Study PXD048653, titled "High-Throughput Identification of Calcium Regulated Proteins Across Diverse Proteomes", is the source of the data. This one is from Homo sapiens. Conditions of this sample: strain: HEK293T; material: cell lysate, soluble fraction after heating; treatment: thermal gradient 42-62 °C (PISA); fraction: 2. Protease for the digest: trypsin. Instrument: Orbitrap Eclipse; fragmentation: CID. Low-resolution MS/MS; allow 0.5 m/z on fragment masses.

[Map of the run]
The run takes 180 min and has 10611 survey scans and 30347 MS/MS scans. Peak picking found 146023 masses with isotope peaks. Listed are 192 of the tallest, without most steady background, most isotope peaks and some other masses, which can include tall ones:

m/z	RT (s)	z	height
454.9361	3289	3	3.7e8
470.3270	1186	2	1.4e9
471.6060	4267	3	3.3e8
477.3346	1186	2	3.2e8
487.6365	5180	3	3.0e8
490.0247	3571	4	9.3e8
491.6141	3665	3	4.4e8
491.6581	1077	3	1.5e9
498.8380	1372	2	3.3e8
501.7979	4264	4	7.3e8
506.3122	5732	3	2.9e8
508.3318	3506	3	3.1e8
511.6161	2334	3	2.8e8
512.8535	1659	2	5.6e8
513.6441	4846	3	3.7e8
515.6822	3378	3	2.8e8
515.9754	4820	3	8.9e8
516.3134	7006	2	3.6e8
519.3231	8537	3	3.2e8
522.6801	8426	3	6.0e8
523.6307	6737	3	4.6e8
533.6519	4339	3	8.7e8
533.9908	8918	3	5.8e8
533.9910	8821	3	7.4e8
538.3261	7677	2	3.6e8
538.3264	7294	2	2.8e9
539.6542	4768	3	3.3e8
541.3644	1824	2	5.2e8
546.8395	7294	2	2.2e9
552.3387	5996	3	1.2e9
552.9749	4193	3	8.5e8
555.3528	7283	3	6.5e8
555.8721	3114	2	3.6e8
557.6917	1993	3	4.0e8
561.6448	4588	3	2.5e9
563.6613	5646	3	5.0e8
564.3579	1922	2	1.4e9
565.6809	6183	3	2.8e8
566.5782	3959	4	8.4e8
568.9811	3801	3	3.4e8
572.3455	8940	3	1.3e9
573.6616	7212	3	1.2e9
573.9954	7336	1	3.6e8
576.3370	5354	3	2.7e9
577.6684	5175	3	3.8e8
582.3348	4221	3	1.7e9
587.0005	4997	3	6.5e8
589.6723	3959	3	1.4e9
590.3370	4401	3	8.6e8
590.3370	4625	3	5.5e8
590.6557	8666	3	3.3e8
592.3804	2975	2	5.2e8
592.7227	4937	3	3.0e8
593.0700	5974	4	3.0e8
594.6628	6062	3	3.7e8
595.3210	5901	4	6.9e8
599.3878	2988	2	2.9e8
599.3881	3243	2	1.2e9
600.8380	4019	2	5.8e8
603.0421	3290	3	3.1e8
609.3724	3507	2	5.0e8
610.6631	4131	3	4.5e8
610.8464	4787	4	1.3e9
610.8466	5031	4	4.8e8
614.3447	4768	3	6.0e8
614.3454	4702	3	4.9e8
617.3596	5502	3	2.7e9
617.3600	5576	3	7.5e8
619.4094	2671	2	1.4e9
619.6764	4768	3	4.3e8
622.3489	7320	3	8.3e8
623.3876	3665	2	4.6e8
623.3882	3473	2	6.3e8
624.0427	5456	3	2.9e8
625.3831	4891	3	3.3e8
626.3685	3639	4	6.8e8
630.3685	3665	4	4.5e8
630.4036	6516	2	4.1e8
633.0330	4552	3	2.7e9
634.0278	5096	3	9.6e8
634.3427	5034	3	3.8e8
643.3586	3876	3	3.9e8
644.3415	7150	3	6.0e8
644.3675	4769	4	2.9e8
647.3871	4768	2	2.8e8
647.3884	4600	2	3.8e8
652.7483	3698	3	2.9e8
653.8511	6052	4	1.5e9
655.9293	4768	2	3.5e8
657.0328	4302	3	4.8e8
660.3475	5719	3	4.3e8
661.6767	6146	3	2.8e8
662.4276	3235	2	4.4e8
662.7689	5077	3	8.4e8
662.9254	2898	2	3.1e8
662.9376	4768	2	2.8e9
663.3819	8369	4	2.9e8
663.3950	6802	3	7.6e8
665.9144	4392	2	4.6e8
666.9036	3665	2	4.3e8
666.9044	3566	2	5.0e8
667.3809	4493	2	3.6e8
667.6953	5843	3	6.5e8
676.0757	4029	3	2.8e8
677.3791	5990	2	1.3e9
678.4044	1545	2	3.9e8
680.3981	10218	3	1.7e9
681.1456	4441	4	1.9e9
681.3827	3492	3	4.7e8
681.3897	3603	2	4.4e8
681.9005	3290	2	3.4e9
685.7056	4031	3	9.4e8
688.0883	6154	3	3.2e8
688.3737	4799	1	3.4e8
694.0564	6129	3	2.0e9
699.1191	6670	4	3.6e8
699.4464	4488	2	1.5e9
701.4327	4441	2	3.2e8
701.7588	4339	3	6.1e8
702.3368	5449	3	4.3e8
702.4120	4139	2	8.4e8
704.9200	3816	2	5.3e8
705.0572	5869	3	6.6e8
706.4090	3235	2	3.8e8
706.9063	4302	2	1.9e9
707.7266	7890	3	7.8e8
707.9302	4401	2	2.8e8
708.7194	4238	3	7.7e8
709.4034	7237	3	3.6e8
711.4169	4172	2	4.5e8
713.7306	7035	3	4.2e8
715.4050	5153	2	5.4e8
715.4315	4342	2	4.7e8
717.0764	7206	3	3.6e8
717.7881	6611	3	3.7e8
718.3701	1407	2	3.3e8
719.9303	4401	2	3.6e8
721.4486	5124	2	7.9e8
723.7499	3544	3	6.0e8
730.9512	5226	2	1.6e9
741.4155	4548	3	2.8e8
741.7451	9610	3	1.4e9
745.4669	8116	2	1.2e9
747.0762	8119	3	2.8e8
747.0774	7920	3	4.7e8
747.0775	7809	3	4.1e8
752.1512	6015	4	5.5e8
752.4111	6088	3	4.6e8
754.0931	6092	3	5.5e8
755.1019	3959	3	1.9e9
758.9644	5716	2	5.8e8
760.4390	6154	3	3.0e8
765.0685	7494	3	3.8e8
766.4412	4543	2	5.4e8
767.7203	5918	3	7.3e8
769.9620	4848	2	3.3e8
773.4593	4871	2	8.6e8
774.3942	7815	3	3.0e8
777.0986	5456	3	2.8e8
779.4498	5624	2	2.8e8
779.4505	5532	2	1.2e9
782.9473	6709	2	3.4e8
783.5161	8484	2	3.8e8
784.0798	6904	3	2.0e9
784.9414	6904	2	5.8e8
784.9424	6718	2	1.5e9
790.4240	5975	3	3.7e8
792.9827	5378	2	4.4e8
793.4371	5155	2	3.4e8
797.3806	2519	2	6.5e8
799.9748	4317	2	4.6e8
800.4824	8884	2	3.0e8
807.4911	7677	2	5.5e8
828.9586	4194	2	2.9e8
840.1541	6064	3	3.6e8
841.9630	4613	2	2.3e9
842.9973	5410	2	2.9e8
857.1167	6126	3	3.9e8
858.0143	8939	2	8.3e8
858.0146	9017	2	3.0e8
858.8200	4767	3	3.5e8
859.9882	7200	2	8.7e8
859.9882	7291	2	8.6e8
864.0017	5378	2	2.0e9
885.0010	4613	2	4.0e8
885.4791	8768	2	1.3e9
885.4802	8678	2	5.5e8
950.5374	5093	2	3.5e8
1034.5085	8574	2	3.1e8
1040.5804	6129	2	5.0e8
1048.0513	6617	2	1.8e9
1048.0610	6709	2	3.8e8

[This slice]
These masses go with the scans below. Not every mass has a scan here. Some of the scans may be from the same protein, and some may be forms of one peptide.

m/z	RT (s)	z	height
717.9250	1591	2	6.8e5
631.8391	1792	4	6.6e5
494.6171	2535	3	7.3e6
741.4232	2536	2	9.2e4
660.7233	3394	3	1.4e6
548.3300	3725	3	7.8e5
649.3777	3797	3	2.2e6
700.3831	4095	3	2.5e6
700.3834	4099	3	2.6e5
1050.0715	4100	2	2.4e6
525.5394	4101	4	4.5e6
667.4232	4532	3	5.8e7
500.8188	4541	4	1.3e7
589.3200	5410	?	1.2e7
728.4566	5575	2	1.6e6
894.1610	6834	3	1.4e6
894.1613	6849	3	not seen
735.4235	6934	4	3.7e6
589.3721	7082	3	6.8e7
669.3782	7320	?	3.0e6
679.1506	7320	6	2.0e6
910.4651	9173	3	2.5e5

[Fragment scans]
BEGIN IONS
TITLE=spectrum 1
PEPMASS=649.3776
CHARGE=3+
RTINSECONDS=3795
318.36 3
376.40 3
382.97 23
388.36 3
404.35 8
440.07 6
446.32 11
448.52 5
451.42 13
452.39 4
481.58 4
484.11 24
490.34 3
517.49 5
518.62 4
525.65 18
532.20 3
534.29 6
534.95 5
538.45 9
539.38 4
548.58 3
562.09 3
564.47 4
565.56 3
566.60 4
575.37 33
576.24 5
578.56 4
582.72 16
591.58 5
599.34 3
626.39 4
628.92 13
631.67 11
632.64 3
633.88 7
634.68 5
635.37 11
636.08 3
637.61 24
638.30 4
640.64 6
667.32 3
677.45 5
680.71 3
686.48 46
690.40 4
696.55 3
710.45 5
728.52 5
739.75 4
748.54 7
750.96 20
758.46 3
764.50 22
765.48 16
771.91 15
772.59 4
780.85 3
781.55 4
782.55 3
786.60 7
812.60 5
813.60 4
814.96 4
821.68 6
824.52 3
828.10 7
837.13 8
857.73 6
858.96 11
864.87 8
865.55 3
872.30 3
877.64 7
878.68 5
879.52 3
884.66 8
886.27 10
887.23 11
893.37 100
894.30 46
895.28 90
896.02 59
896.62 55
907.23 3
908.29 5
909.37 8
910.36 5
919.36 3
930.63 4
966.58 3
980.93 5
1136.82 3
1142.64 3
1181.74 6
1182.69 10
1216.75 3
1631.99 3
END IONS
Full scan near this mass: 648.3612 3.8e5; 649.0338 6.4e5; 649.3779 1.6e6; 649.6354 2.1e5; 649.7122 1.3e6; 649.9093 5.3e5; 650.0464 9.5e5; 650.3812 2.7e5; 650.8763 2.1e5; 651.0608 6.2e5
Candidate sequences:
#1 [TMTpro]-VSSVFK[TMTpro]DEATVR 99%
Explained peaks:
ion	m/z
b1+	404.35
y4+	446.32
y5+	575.37
y5+ iso1	576.24
b6++	628.92
y8++	635.37
b4+	677.45
b7++	686.48
y6+	690.40
y10++	728.52
b8++	750.96
y11++	771.91
b9++	786.60
b5+	824.52
b10++	837.13
b11++	886.27

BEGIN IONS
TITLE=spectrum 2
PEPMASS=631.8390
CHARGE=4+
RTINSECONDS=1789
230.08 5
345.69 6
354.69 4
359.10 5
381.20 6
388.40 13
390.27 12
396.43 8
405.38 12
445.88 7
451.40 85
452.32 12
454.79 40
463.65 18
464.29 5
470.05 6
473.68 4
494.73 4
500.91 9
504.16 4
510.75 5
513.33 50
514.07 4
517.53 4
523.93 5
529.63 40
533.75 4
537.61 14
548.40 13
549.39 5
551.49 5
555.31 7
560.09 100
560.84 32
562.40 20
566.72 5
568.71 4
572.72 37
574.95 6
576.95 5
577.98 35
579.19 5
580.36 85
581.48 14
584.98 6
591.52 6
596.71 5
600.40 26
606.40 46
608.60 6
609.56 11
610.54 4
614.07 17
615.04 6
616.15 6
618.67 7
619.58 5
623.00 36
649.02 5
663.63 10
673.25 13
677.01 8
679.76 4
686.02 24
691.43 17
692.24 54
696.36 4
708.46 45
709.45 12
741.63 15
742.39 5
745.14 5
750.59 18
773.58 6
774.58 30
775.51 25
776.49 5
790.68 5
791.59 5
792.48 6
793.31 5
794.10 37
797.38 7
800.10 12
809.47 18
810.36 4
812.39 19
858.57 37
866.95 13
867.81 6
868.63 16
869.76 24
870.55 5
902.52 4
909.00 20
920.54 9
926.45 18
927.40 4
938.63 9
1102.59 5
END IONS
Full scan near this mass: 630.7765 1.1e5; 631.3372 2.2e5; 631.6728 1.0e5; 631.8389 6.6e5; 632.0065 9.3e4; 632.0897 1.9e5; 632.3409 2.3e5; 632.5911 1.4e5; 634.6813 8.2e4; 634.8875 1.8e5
Candidate sequences:
#1 [TMTpro]-GSC[Carbamidomethyl]STEVEK[TMTpro]ETQEK[TMTpro] 99%
Explained peaks:
ion	m/z
y4++	405.38
y1+	451.40
y1+ iso1	452.32
y7+++	500.91
b7++	513.33
y2-H2O+	562.40
b8++	577.98
y2+	580.36
y2+ iso1	581.48
y6++	686.02
y3-NH3+	691.43
b4+	696.36
y3+	708.46
y3+ iso1	709.45
y7-H2O++	741.63
y7++	750.59
b9++	794.10
b5+	797.38
y8++	800.10
y4+	809.47
y4+ iso1	810.36
b10++	858.57
b11++	909.00
y5-H2O+	920.54
b6+	926.45
b6+ iso1	927.40
y5+	938.63

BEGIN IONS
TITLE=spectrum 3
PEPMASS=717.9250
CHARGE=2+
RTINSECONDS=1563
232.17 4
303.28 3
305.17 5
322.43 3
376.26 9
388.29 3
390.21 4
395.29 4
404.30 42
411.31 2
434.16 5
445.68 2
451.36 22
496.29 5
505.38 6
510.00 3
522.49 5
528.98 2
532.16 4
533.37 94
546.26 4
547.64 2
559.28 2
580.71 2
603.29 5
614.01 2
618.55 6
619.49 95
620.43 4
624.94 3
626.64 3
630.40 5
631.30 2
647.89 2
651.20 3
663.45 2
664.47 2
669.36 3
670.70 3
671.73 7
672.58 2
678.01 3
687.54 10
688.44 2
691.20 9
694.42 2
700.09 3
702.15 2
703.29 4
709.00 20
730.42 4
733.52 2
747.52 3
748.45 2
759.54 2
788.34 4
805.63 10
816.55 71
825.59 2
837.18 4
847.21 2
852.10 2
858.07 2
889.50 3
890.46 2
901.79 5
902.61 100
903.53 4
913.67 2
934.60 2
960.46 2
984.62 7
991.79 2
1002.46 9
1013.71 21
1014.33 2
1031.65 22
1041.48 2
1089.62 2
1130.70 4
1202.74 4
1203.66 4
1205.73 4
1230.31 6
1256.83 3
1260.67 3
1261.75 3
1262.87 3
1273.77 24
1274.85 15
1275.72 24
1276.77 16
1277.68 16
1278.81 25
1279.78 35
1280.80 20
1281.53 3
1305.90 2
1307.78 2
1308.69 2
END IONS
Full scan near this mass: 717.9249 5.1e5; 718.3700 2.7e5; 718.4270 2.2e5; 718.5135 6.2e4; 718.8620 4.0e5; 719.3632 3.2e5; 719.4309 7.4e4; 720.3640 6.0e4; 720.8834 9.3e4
Candidate sequences:
#1 [TMTpro]-VEPGEPAK[TMTpro] 99%
Explained peaks:
ion	m/z
a1+	376.26
b1+	404.30
y1+	451.36
y2+	522.49
b2+	533.37
y3+	619.49
y3+ iso1	620.43
b3+	630.40
b3+ iso1	631.30
b4+	687.54
b4+ iso1	688.44
parent-H2O++	709.00
y5+	805.63
b5+	816.55
y6+	902.61
y6+ iso1	903.53
b6+	913.67
b7+	984.62
y7-H2O+	1013.71
y7+	1031.65

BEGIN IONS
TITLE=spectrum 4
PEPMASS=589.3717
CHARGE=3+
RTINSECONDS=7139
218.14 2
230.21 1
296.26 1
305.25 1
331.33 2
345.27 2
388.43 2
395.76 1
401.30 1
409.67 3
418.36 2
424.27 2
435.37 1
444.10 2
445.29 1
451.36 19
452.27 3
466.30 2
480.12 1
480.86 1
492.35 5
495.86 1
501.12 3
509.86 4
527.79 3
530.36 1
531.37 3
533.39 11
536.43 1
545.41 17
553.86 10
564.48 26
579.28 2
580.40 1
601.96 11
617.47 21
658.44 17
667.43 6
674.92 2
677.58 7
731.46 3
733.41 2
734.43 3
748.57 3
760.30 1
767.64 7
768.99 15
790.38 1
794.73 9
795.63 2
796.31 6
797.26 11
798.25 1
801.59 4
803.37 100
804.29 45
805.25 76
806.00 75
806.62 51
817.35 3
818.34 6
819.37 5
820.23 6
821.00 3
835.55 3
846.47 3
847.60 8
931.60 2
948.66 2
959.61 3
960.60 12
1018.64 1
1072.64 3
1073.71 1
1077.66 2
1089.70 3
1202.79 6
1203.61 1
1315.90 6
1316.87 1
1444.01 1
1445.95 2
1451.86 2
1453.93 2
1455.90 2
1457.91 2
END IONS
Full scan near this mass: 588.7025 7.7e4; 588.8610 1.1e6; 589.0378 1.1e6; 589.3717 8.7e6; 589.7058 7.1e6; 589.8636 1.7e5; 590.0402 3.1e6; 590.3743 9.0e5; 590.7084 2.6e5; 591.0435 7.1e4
Candidate sequences:
#1 [TMTpro]-IDREISAILK[TMTpro] 99%
Explained peaks:
ion	m/z
y1+	451.36
y1+ iso1	452.27
b6++	509.86
b2+	533.39
b7++	545.41
y2+	564.48
b8++	601.96
y8++	617.47
b9++	658.44
y9++	674.92
y3+	677.58
y4+	748.57
b4-NH3+	801.59
y5+	835.55
b5+	931.60
b6+	1018.64
b7-NH3+	1072.64
b7-NH3+ iso1	1073.71
b7+	1089.70
b8+	1202.79
b8+ iso1	1203.61
b9+	1315.90
b9+ iso1	1316.87

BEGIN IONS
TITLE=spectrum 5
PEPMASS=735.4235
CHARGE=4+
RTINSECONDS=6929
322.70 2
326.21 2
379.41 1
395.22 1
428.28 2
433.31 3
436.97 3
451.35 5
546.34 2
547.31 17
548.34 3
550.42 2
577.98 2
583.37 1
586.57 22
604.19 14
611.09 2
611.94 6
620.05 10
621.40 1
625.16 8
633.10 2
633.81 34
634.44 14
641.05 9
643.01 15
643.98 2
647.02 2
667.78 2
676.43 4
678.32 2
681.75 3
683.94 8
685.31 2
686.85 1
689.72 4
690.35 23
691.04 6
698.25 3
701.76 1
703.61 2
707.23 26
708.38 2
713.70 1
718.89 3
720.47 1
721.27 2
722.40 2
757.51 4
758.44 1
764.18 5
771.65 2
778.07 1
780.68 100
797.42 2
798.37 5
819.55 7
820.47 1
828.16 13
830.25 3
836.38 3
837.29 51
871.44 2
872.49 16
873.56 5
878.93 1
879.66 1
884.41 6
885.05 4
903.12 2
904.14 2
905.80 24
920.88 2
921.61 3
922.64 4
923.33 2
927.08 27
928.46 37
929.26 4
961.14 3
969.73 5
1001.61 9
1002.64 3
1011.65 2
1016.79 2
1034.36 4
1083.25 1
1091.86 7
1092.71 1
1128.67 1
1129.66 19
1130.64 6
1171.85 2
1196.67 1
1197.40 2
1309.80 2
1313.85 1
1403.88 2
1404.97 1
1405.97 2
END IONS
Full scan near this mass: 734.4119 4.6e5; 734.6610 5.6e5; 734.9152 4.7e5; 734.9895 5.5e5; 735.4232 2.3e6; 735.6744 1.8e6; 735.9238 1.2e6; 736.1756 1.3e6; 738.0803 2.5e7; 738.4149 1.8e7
Candidate sequences:
#1 [TMTpro]-QNPLDEQHIFQLPVRPTAVK[TMTpro] 99%
Explained peaks:
ion	m/z
y1+	451.35
b2+	547.31
b2+ iso1	548.34
y2+	550.42
y8++	586.57
y13+++	604.19
b8++	633.81
y14-H2O+++ or y14-NH3+++	641.05
y9++	643.01
b9++	690.35
y10++	707.23
b4+	757.51
b4+ iso1	758.44
y11++	780.68
y5+	819.55
y5+ iso1	820.47
b11++ or y12-H2O++	828.16
y12++	837.29
b5+	872.49
b5+ iso1	873.56
b12++	884.41
y13++	905.80
y14++	969.73
b6+	1001.61
b6+ iso1	1002.64
y15++	1034.36
y16++	1091.86
b7+	1129.66
b7+ iso1	1130.64
y8+	1171.85

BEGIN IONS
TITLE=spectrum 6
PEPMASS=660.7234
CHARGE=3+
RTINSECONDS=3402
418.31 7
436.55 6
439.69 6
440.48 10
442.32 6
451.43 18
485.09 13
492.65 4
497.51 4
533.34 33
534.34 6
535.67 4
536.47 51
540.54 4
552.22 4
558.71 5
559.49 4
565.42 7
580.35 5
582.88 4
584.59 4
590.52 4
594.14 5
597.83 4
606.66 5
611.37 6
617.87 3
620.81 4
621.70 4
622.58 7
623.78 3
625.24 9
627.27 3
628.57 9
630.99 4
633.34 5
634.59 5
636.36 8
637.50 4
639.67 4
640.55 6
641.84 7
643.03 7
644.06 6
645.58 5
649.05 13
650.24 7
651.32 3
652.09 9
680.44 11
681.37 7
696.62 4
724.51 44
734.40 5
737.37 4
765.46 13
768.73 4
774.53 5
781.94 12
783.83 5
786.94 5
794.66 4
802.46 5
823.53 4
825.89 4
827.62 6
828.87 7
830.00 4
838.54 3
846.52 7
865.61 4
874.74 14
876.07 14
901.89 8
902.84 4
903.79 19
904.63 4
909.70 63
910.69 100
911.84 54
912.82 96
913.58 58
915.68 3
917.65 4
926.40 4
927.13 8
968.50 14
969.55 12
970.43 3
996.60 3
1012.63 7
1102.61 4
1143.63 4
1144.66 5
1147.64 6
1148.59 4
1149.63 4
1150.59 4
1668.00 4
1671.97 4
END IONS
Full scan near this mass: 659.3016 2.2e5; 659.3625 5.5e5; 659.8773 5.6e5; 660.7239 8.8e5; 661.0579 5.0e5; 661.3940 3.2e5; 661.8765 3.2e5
Candidate sequences:
#1 [TMTpro]-LDGFGDSTK[TMTpro]K[TMTpro] 99%
Explained peaks:
ion	m/z
b1+	418.31
y1+	451.43
b2+	533.34
b2+ iso1	534.34
y4++	536.47
b3+	590.52
y5++	594.14
y6++	622.58
y8++	724.51
b4+	737.37
b9++	765.46
y9++	781.94
b5+	794.66
b6+	909.70
b7+	996.60

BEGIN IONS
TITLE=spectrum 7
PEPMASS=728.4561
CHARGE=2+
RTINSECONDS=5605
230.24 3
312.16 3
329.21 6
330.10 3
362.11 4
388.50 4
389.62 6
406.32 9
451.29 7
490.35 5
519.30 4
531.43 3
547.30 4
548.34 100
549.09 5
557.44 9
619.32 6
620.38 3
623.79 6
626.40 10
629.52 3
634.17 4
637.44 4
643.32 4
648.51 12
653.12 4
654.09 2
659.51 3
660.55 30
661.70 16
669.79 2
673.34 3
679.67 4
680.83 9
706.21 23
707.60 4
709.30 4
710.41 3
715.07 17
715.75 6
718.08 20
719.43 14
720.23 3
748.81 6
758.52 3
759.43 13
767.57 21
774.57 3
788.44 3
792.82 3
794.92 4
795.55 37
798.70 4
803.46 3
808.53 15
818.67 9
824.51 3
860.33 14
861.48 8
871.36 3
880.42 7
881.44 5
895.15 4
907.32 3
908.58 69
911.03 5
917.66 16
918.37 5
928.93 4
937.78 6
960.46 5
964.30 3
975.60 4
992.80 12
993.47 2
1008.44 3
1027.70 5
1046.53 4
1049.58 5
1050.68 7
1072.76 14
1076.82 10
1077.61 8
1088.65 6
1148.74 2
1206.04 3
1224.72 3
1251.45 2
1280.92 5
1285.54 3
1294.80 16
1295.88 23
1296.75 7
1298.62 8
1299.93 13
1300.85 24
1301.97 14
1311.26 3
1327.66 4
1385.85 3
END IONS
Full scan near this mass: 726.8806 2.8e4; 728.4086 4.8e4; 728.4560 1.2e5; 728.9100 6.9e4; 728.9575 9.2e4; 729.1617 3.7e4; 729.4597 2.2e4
Candidate sequences:
#1 [TMTpro]-TLEFIPK[TMTpro] 99%
Explained peaks:
ion	m/z
b1+	406.32
y1+	451.29
b2+	519.30
y2-NH3+	531.43
y2+	548.34
b3+	648.51
parent-H2O++	719.43
a4+	767.57
b4+	795.55
y4+	808.53
b5+	908.58
y6+	1050.68

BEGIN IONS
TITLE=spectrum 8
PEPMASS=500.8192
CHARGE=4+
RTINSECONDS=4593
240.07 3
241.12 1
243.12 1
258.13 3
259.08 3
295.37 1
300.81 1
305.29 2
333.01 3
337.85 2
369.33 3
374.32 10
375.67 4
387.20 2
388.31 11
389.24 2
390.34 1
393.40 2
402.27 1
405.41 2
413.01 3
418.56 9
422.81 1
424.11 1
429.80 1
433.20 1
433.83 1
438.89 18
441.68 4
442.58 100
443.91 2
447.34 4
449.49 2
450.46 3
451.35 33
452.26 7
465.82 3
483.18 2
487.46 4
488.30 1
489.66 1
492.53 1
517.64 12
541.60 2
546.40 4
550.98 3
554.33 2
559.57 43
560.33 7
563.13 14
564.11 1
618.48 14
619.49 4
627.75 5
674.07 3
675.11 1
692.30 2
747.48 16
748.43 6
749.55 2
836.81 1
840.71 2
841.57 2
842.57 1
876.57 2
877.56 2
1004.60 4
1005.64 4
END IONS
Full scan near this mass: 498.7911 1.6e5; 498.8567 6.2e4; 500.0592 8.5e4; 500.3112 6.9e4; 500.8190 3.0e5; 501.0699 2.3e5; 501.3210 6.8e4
Candidate sequences:
#1 [TMTpro]-ISLEEQLK[TMTpro]K[TMTpro] 99%
Explained peaks:
ion	m/z
b4++	374.32
y5+++ or b1+	418.56
b5++	438.89
y2++	442.58
y1+	451.35
y1+ iso1	452.26
b7++	559.57
y4++	563.13
b3+	618.48
b3+ iso1	619.49
b4+	747.48
b5+	876.57
b6+	1004.60

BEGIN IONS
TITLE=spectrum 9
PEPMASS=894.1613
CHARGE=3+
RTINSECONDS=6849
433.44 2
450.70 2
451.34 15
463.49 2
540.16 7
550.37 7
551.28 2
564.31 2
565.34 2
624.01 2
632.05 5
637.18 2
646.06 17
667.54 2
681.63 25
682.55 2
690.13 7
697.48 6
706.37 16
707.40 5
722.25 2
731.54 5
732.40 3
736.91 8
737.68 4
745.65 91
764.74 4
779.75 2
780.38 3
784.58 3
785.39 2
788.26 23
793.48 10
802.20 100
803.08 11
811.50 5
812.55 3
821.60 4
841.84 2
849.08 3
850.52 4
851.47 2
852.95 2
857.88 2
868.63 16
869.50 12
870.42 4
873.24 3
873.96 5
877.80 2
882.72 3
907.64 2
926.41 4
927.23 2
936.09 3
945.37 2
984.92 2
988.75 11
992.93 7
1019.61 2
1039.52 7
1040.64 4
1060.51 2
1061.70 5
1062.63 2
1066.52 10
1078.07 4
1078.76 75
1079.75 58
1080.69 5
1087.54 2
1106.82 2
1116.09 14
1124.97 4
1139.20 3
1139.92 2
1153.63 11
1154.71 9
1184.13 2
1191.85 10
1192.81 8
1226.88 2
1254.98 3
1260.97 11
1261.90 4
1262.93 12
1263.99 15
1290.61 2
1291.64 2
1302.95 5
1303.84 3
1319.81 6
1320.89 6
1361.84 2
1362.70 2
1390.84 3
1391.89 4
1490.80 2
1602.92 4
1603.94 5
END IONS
Candidate sequences:
#1 [TMTpro]-QASDYGINHAQLPLGNFVK[TMTpro] 99%
Explained peaks:
ion	m/z
y1+	451.34
y2+	550.37
y2+ iso1	551.28
b9++	646.06
b10++	681.63
y3+	697.48
b4+	706.37
b4+ iso1	707.40
b11++	745.65
b12++	802.20
y4+	811.50
y12++	821.60
y5+	868.63
b7+	1039.52
b7+ iso1	1040.64
y7-NH3+	1061.70
y7-NH3+ iso1	1062.63
b17++	1066.52
y7+	1078.76
y7+ iso1	1079.75
b8+	1153.63
b8+ iso1	1154.71
y8+	1191.85
y8+ iso1	1192.81
b9+	1290.61
b9+ iso1	1291.64
y9+	1319.81
b10+	1361.84
b10+ iso1	1362.70
y10+	1390.84
y10+ iso1	1391.89
b12+	1602.92
b12+ iso1	1603.94

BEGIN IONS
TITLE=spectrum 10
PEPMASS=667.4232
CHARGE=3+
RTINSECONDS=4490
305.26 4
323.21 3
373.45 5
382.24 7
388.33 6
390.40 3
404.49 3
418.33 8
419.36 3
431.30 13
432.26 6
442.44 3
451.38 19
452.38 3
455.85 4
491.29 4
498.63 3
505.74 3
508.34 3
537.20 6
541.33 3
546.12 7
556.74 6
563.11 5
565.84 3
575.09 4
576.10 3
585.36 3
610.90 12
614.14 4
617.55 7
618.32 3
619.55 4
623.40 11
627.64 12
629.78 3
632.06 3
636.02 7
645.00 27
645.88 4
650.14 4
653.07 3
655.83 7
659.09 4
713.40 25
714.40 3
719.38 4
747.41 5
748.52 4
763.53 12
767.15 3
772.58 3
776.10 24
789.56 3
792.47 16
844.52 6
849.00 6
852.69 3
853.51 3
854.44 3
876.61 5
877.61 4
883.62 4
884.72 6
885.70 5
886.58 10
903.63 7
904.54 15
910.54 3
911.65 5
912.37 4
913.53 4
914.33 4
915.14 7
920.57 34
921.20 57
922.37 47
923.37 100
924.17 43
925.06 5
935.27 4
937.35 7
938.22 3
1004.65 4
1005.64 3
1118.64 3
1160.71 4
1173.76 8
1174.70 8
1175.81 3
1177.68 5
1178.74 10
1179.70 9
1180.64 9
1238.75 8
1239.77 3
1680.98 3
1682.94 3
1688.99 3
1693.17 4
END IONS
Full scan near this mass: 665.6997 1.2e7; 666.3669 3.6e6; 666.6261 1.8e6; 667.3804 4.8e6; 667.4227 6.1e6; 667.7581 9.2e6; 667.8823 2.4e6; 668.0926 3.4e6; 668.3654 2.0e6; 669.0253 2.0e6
The same neutral mass as scan 8, in a different charge state, but 2 min earlier. Recurring here: scan 8's b4+, b5+, b6+, y1+ and y4++.
Candidate sequences:
#1 [TMTpro]-ISLEEQLK[TMTpro]K[TMTpro] 90%
Explained peaks:
ion	m/z
a1+	390.40
b1+	418.33
y1+	451.38
y1+ iso1	452.38
y4++	563.11
y5++	627.64
b4+	747.41
y8++	792.47
b5+	876.61
b5+ iso1	877.61
y2+	883.62
b6+	1004.65

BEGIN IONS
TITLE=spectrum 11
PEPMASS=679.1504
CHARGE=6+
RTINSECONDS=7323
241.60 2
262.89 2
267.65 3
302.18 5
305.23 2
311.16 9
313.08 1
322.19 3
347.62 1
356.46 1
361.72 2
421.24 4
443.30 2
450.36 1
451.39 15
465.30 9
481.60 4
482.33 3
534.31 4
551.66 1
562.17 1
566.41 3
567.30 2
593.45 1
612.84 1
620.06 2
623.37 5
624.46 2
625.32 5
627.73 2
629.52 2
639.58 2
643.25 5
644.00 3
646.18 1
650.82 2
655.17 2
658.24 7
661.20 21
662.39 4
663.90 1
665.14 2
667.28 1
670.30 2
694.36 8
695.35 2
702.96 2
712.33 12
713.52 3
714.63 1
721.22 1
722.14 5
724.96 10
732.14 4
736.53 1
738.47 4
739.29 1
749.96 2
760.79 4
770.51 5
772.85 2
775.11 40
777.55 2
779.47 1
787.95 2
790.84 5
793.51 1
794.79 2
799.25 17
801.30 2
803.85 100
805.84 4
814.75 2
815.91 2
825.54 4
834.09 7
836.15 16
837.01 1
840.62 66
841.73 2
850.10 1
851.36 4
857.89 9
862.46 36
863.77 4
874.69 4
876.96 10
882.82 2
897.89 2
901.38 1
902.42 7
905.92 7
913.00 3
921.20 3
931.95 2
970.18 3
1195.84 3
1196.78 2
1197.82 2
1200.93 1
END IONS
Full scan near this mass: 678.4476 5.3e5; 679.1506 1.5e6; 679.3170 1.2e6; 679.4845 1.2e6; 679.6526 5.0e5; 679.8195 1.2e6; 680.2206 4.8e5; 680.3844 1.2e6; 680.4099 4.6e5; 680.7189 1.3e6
Candidate sequences:
#1 [TMTpro]-C[Carbamidomethyl]C[Carbamidomethyl]SFDGDADRIVYYYHDADGHFHLIDGDK[TMTpro] 98%
Explained peaks:
ion	m/z
y1+	451.39
b1+	465.30
y2+	566.41
y3+	623.37
y3+ iso1	624.46
b2+	625.32
b3-H2O+	694.36
b3-H2O+ iso1	695.35
b3+	712.33
b3+ iso1	713.52
y4+	738.47
y4+ iso1	739.29
b19+++	876.96

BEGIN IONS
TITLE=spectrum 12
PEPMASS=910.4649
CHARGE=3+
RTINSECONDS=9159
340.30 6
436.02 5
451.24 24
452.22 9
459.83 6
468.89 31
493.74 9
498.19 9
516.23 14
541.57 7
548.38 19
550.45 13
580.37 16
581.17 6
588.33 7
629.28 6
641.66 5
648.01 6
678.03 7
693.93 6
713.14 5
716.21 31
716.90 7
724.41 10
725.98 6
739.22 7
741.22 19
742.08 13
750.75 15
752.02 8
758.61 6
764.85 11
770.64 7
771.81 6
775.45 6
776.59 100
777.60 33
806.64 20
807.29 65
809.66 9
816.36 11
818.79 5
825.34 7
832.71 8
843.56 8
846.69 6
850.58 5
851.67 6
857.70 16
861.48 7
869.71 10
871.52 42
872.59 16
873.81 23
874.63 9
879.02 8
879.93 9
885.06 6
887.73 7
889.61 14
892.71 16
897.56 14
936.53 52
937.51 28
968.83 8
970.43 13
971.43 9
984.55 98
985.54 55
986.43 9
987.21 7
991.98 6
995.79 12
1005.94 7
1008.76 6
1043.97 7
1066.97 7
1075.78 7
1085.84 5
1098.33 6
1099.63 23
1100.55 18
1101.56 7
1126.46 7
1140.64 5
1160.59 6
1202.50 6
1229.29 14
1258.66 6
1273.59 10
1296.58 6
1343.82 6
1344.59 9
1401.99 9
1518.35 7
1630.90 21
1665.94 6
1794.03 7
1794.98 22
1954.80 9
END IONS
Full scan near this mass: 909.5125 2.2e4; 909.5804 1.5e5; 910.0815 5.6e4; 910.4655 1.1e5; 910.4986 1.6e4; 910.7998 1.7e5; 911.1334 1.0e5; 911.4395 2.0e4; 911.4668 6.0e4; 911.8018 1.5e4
Candidate sequences:
#1 [TMTpro]-SC[Carbamidomethyl]TAFLPFDSSLYC[Carbamidomethyl]PVEK[TMTpro] 99%
Explained peaks:
ion	m/z
y3++	340.30
y1+	451.24
y1+ iso1	452.22
y5++	468.89
y6++	550.45
y2+	580.37
y2+ iso1	581.17
y9++	693.93
b10++	716.21
b4+	724.41
y4-H2O+	758.61
y4+	776.59
y4+ iso1	777.60
b12-H2O++	807.29
b5+	871.52
b5+ iso1	872.59
y12++	873.81
b13++	897.56
y5+	936.53
y5+ iso1	937.51
b6+	984.55
b6+ iso1	985.54
b16++	1075.78
y6+	1099.63
y6+ iso1	1100.55
y17-H2O++	1160.59
b9+	1343.82
b12+	1630.90
b13+	1794.03

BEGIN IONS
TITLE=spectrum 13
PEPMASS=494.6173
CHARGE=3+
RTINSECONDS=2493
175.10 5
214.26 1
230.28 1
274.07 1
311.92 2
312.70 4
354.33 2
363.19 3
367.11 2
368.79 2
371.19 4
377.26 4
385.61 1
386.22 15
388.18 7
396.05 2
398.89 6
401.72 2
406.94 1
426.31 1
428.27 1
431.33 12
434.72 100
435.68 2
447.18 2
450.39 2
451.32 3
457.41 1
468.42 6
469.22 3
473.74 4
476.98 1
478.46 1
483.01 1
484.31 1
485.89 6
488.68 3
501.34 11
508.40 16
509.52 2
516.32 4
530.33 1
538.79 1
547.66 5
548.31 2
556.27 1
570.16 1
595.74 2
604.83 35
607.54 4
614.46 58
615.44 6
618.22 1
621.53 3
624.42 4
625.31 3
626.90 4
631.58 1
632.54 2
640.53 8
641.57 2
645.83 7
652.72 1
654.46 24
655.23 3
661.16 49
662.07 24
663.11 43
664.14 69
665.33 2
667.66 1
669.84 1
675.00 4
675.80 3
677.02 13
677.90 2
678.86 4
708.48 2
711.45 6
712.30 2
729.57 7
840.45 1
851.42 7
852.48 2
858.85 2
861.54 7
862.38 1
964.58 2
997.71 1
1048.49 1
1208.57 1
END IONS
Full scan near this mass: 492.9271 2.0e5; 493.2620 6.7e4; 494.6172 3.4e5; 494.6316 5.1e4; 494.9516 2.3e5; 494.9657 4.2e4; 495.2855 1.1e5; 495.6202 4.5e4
Candidate sequences:
#1 [TMTpro]-YREDIINVR 99%
Explained peaks:
ion	m/z
y1+	175.10
b2++	312.70
y3-NH3+	371.19
b3++	377.26
y3+	388.18
b4++	434.72
b1+	468.42
y4+	501.34
b7++	604.83
y5+	614.46
y5+ iso1	615.44
b2+	624.42
b8++	654.46
y6-H2O+	711.45
y6-H2O+ iso1	712.30
y6+	729.57
b5-NH3+	964.58

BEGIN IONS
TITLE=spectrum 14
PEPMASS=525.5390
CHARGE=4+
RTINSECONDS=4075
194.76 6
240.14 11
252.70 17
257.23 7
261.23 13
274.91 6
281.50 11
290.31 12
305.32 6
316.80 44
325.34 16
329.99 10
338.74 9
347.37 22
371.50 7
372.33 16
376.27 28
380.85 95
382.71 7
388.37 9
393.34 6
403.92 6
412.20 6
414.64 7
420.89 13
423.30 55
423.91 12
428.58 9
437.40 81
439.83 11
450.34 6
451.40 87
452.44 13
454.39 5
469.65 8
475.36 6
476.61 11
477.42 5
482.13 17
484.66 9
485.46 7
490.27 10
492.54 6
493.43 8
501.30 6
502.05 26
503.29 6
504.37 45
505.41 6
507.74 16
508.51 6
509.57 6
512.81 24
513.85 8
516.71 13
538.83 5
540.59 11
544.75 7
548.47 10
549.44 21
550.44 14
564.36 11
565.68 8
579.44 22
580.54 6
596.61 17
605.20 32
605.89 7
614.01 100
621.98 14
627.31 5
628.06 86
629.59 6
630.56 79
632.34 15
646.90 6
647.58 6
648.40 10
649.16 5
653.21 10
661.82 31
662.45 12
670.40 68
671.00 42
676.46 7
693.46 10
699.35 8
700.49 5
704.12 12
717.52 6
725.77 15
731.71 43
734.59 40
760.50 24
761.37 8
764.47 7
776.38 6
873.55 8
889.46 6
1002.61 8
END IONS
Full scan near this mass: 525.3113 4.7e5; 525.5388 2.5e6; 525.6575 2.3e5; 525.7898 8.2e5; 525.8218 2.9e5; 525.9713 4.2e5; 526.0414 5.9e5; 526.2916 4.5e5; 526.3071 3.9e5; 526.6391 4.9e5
Candidate sequences:
#1 [TMTpro]-AQQQLEQEFNQK[TMTpro] 99%
Explained peaks:
ion	m/z
y2++	290.31
y3++	347.37
b1+	376.27
y4++	420.89
y1+	451.40
y1+ iso1	452.44
b6++	502.05
b2+	504.37
b2+ iso1	505.41
y6++	549.44
y2+	579.44
y2+ iso1	580.54
y7++	614.01
b8++	630.56
b3+	632.34
y8++	670.40
y3-NH3+	676.46
y3+	693.46
b9++	704.12
y9++	734.59
b4+	760.50
b4+ iso1	761.37
b5+	873.55
b6+	1002.61

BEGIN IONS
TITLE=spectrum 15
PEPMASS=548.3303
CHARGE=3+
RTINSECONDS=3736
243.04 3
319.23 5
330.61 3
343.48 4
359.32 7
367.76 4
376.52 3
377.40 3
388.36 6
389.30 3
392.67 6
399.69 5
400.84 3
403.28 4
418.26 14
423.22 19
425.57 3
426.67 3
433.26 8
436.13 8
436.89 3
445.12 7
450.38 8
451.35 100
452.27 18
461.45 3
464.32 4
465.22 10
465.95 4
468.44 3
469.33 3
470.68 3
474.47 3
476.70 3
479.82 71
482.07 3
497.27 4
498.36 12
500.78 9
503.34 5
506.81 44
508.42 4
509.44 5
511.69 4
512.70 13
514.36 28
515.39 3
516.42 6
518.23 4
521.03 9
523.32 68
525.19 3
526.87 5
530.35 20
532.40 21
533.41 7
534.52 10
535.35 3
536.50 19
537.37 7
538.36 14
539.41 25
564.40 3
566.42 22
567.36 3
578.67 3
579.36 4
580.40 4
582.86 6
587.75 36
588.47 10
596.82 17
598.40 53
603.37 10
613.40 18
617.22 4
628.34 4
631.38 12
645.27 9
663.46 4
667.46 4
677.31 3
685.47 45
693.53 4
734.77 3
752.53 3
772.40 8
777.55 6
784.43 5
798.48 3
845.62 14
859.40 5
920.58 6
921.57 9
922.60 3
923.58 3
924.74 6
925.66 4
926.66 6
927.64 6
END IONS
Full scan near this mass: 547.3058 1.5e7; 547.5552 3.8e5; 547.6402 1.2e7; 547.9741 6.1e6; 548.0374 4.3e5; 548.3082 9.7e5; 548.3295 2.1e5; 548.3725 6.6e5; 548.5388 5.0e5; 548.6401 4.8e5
Candidate sequences:
#1 [TMTpro]-QVAGGQLSFK[TMTpro] 99%
Explained peaks:
ion	m/z
b6++	423.22
b1+	433.26
y1+	451.35
y1+ iso1	452.27
b7++	479.82
b2-H2O+ or b8-H2O++	514.36
y7++	521.03
b8++	523.32
b2+	532.40
b2+ iso1	533.41
b9-H2O++	587.75
b9++	596.82
y2+	598.40
b3+	603.37
y3-H2O+	667.46
y3+	685.47
y4+	798.48
b6+	845.62
y5+	926.66

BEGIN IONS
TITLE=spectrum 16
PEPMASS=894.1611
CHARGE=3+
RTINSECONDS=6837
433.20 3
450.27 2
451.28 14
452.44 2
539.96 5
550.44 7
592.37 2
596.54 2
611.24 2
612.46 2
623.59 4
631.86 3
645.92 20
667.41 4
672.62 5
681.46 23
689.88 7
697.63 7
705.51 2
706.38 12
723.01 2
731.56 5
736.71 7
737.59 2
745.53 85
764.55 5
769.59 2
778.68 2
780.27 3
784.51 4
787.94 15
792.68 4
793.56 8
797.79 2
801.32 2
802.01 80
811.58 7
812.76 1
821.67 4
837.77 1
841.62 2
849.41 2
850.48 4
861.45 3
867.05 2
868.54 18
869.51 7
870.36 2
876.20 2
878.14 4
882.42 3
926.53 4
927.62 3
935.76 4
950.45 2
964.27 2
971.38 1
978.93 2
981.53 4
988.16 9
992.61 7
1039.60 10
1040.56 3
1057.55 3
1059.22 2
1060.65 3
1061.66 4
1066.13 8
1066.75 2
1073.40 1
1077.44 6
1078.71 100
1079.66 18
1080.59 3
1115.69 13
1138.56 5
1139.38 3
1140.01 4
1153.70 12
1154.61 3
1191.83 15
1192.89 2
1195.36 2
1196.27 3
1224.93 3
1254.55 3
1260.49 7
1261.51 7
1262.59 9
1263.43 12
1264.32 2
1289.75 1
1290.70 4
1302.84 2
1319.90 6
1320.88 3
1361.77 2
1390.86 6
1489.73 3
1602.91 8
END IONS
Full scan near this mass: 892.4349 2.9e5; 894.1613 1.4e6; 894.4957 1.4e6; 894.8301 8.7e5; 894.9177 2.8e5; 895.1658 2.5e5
Same precursor as scan 9 and at about the same time. The peaks in common include that scan's y2+, y4+, y5+, y7+, y8+, y9+, y10+ and y12++.
Candidate sequences:
#1 [TMTpro]-QASDYGINHAQLPLGNFVK[TMTpro] 99%
Explained peaks:
ion	m/z
y1+	451.28
y1+ iso1	452.44
y2+	550.44
b9++	645.92
b10++	681.46
b4+	706.38
b11++	745.53
y11++	764.55
y4-H2O+ or b12-NH3++	793.56
b12++	802.01
y4+	811.58
y4+ iso1	812.76
y12++	821.67
y5+	868.54
y13++	878.14
b6+	926.53
b6+ iso1	927.62
y15++	988.16
b16++	992.61
b7+	1039.60
b7+ iso1	1040.56
y7-NH3+	1061.66
b17++	1066.13
y7+	1078.71
y7+ iso1	1079.66
b18++ or y18-H2O++	1115.69
b8+	1153.70
b8+ iso1	1154.61
y8+	1191.83
y8+ iso1	1192.89
b9+	1290.70
y9+	1319.90
y9+ iso1	1320.88
b10+	1361.77
y10+	1390.86
b11+	1489.73
b12+	1602.91

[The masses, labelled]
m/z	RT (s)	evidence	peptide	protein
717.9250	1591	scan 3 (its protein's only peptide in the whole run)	[TMTpro]-VEPGEPAK[TMTpro]	C1orf52 (rests on one peptide)
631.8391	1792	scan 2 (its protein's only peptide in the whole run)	[TMTpro]-GSC[Carbamidomethyl]STEVEK[TMTpro]ETQEK[TMTpro]	ATP6V1G1 (rests on one peptide)
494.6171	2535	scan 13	[TMTpro]-YREDIINVR	RABEP1
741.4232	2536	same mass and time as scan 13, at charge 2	[TMTpro]-YREDIINVR	RABEP1
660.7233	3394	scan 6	[TMTpro]-LDGFGDSTK[TMTpro]K[TMTpro]	ZWILCH
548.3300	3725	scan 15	[TMTpro]-QVAGGQLSFK[TMTpro]	RANGAP1
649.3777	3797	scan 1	[TMTpro]-VSSVFK[TMTpro]DEATVR	RANGAP1
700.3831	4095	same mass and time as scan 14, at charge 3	[TMTpro]-AQQQLEQEFNQK[TMTpro]	RABEP1
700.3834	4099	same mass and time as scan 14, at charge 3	[TMTpro]-AQQQLEQEFNQK[TMTpro]	RABEP1
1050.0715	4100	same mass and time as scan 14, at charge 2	[TMTpro]-AQQQLEQEFNQK[TMTpro]	RABEP1
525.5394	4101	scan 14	[TMTpro]-AQQQLEQEFNQK[TMTpro]	RABEP1
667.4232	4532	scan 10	[TMTpro]-ISLEEQLK[TMTpro]K[TMTpro]	RABEP1
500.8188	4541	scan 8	[TMTpro]-ISLEEQLK[TMTpro]K[TMTpro]	RABEP1
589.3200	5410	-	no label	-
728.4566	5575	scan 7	[TMTpro]-TLEFIPK[TMTpro]	SETMAR
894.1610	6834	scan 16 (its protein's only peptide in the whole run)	[TMTpro]-QASDYGINHAQLPLGNFVK[TMTpro]	TRMT10A (rests on one peptide)
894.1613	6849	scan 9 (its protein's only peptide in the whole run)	[TMTpro]-QASDYGINHAQLPLGNFVK[TMTpro]	TRMT10A (rests on one peptide)
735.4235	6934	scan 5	[TMTpro]-QNPLDEQHIFQLPVRPTAVK[TMTpro]	ZWILCH
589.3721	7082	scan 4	[TMTpro]-IDREISAILK[TMTpro]	CMBL
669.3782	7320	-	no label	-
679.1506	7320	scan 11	[TMTpro]-C[Carbamidomethyl]C[Carbamidomethyl]SFDGDADRIVYYYHDADGHFHLIDGDK[TMTpro]	PGM3
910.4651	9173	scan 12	[TMTpro]-SC[Carbamidomethyl]TAFLPFDSSLYC[Carbamidomethyl]PVEK[TMTpro]	SETMAR

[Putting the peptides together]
- Scans 1 and 15: 2 peptides of Ran GTPase-activating protein 1 (RANGAP1, P46060). These scans cover residues 17-26 and 476-487 of its 587 residues.
- Scans 5 and 6: 2 peptides of Protein zwilch homolog (ZWILCH, Q9H900). These scans cover residues 309-318 and 501-520 of its 591 residues.
- Scans 7 and 12: 2 peptides of Histone-lysine N-methyltransferase SETMAR (SETMAR, Q53H47). These scans cover residues 155-161 and 293-310 of its 684 residues.
- Scans 8, 10, 13 and 14: 3 peptides of Rab GTPase-binding effector protein 1 (RABEP1, Q15276). These scans cover residues 31-42, 684-692 and 777-785 of its 862 residues.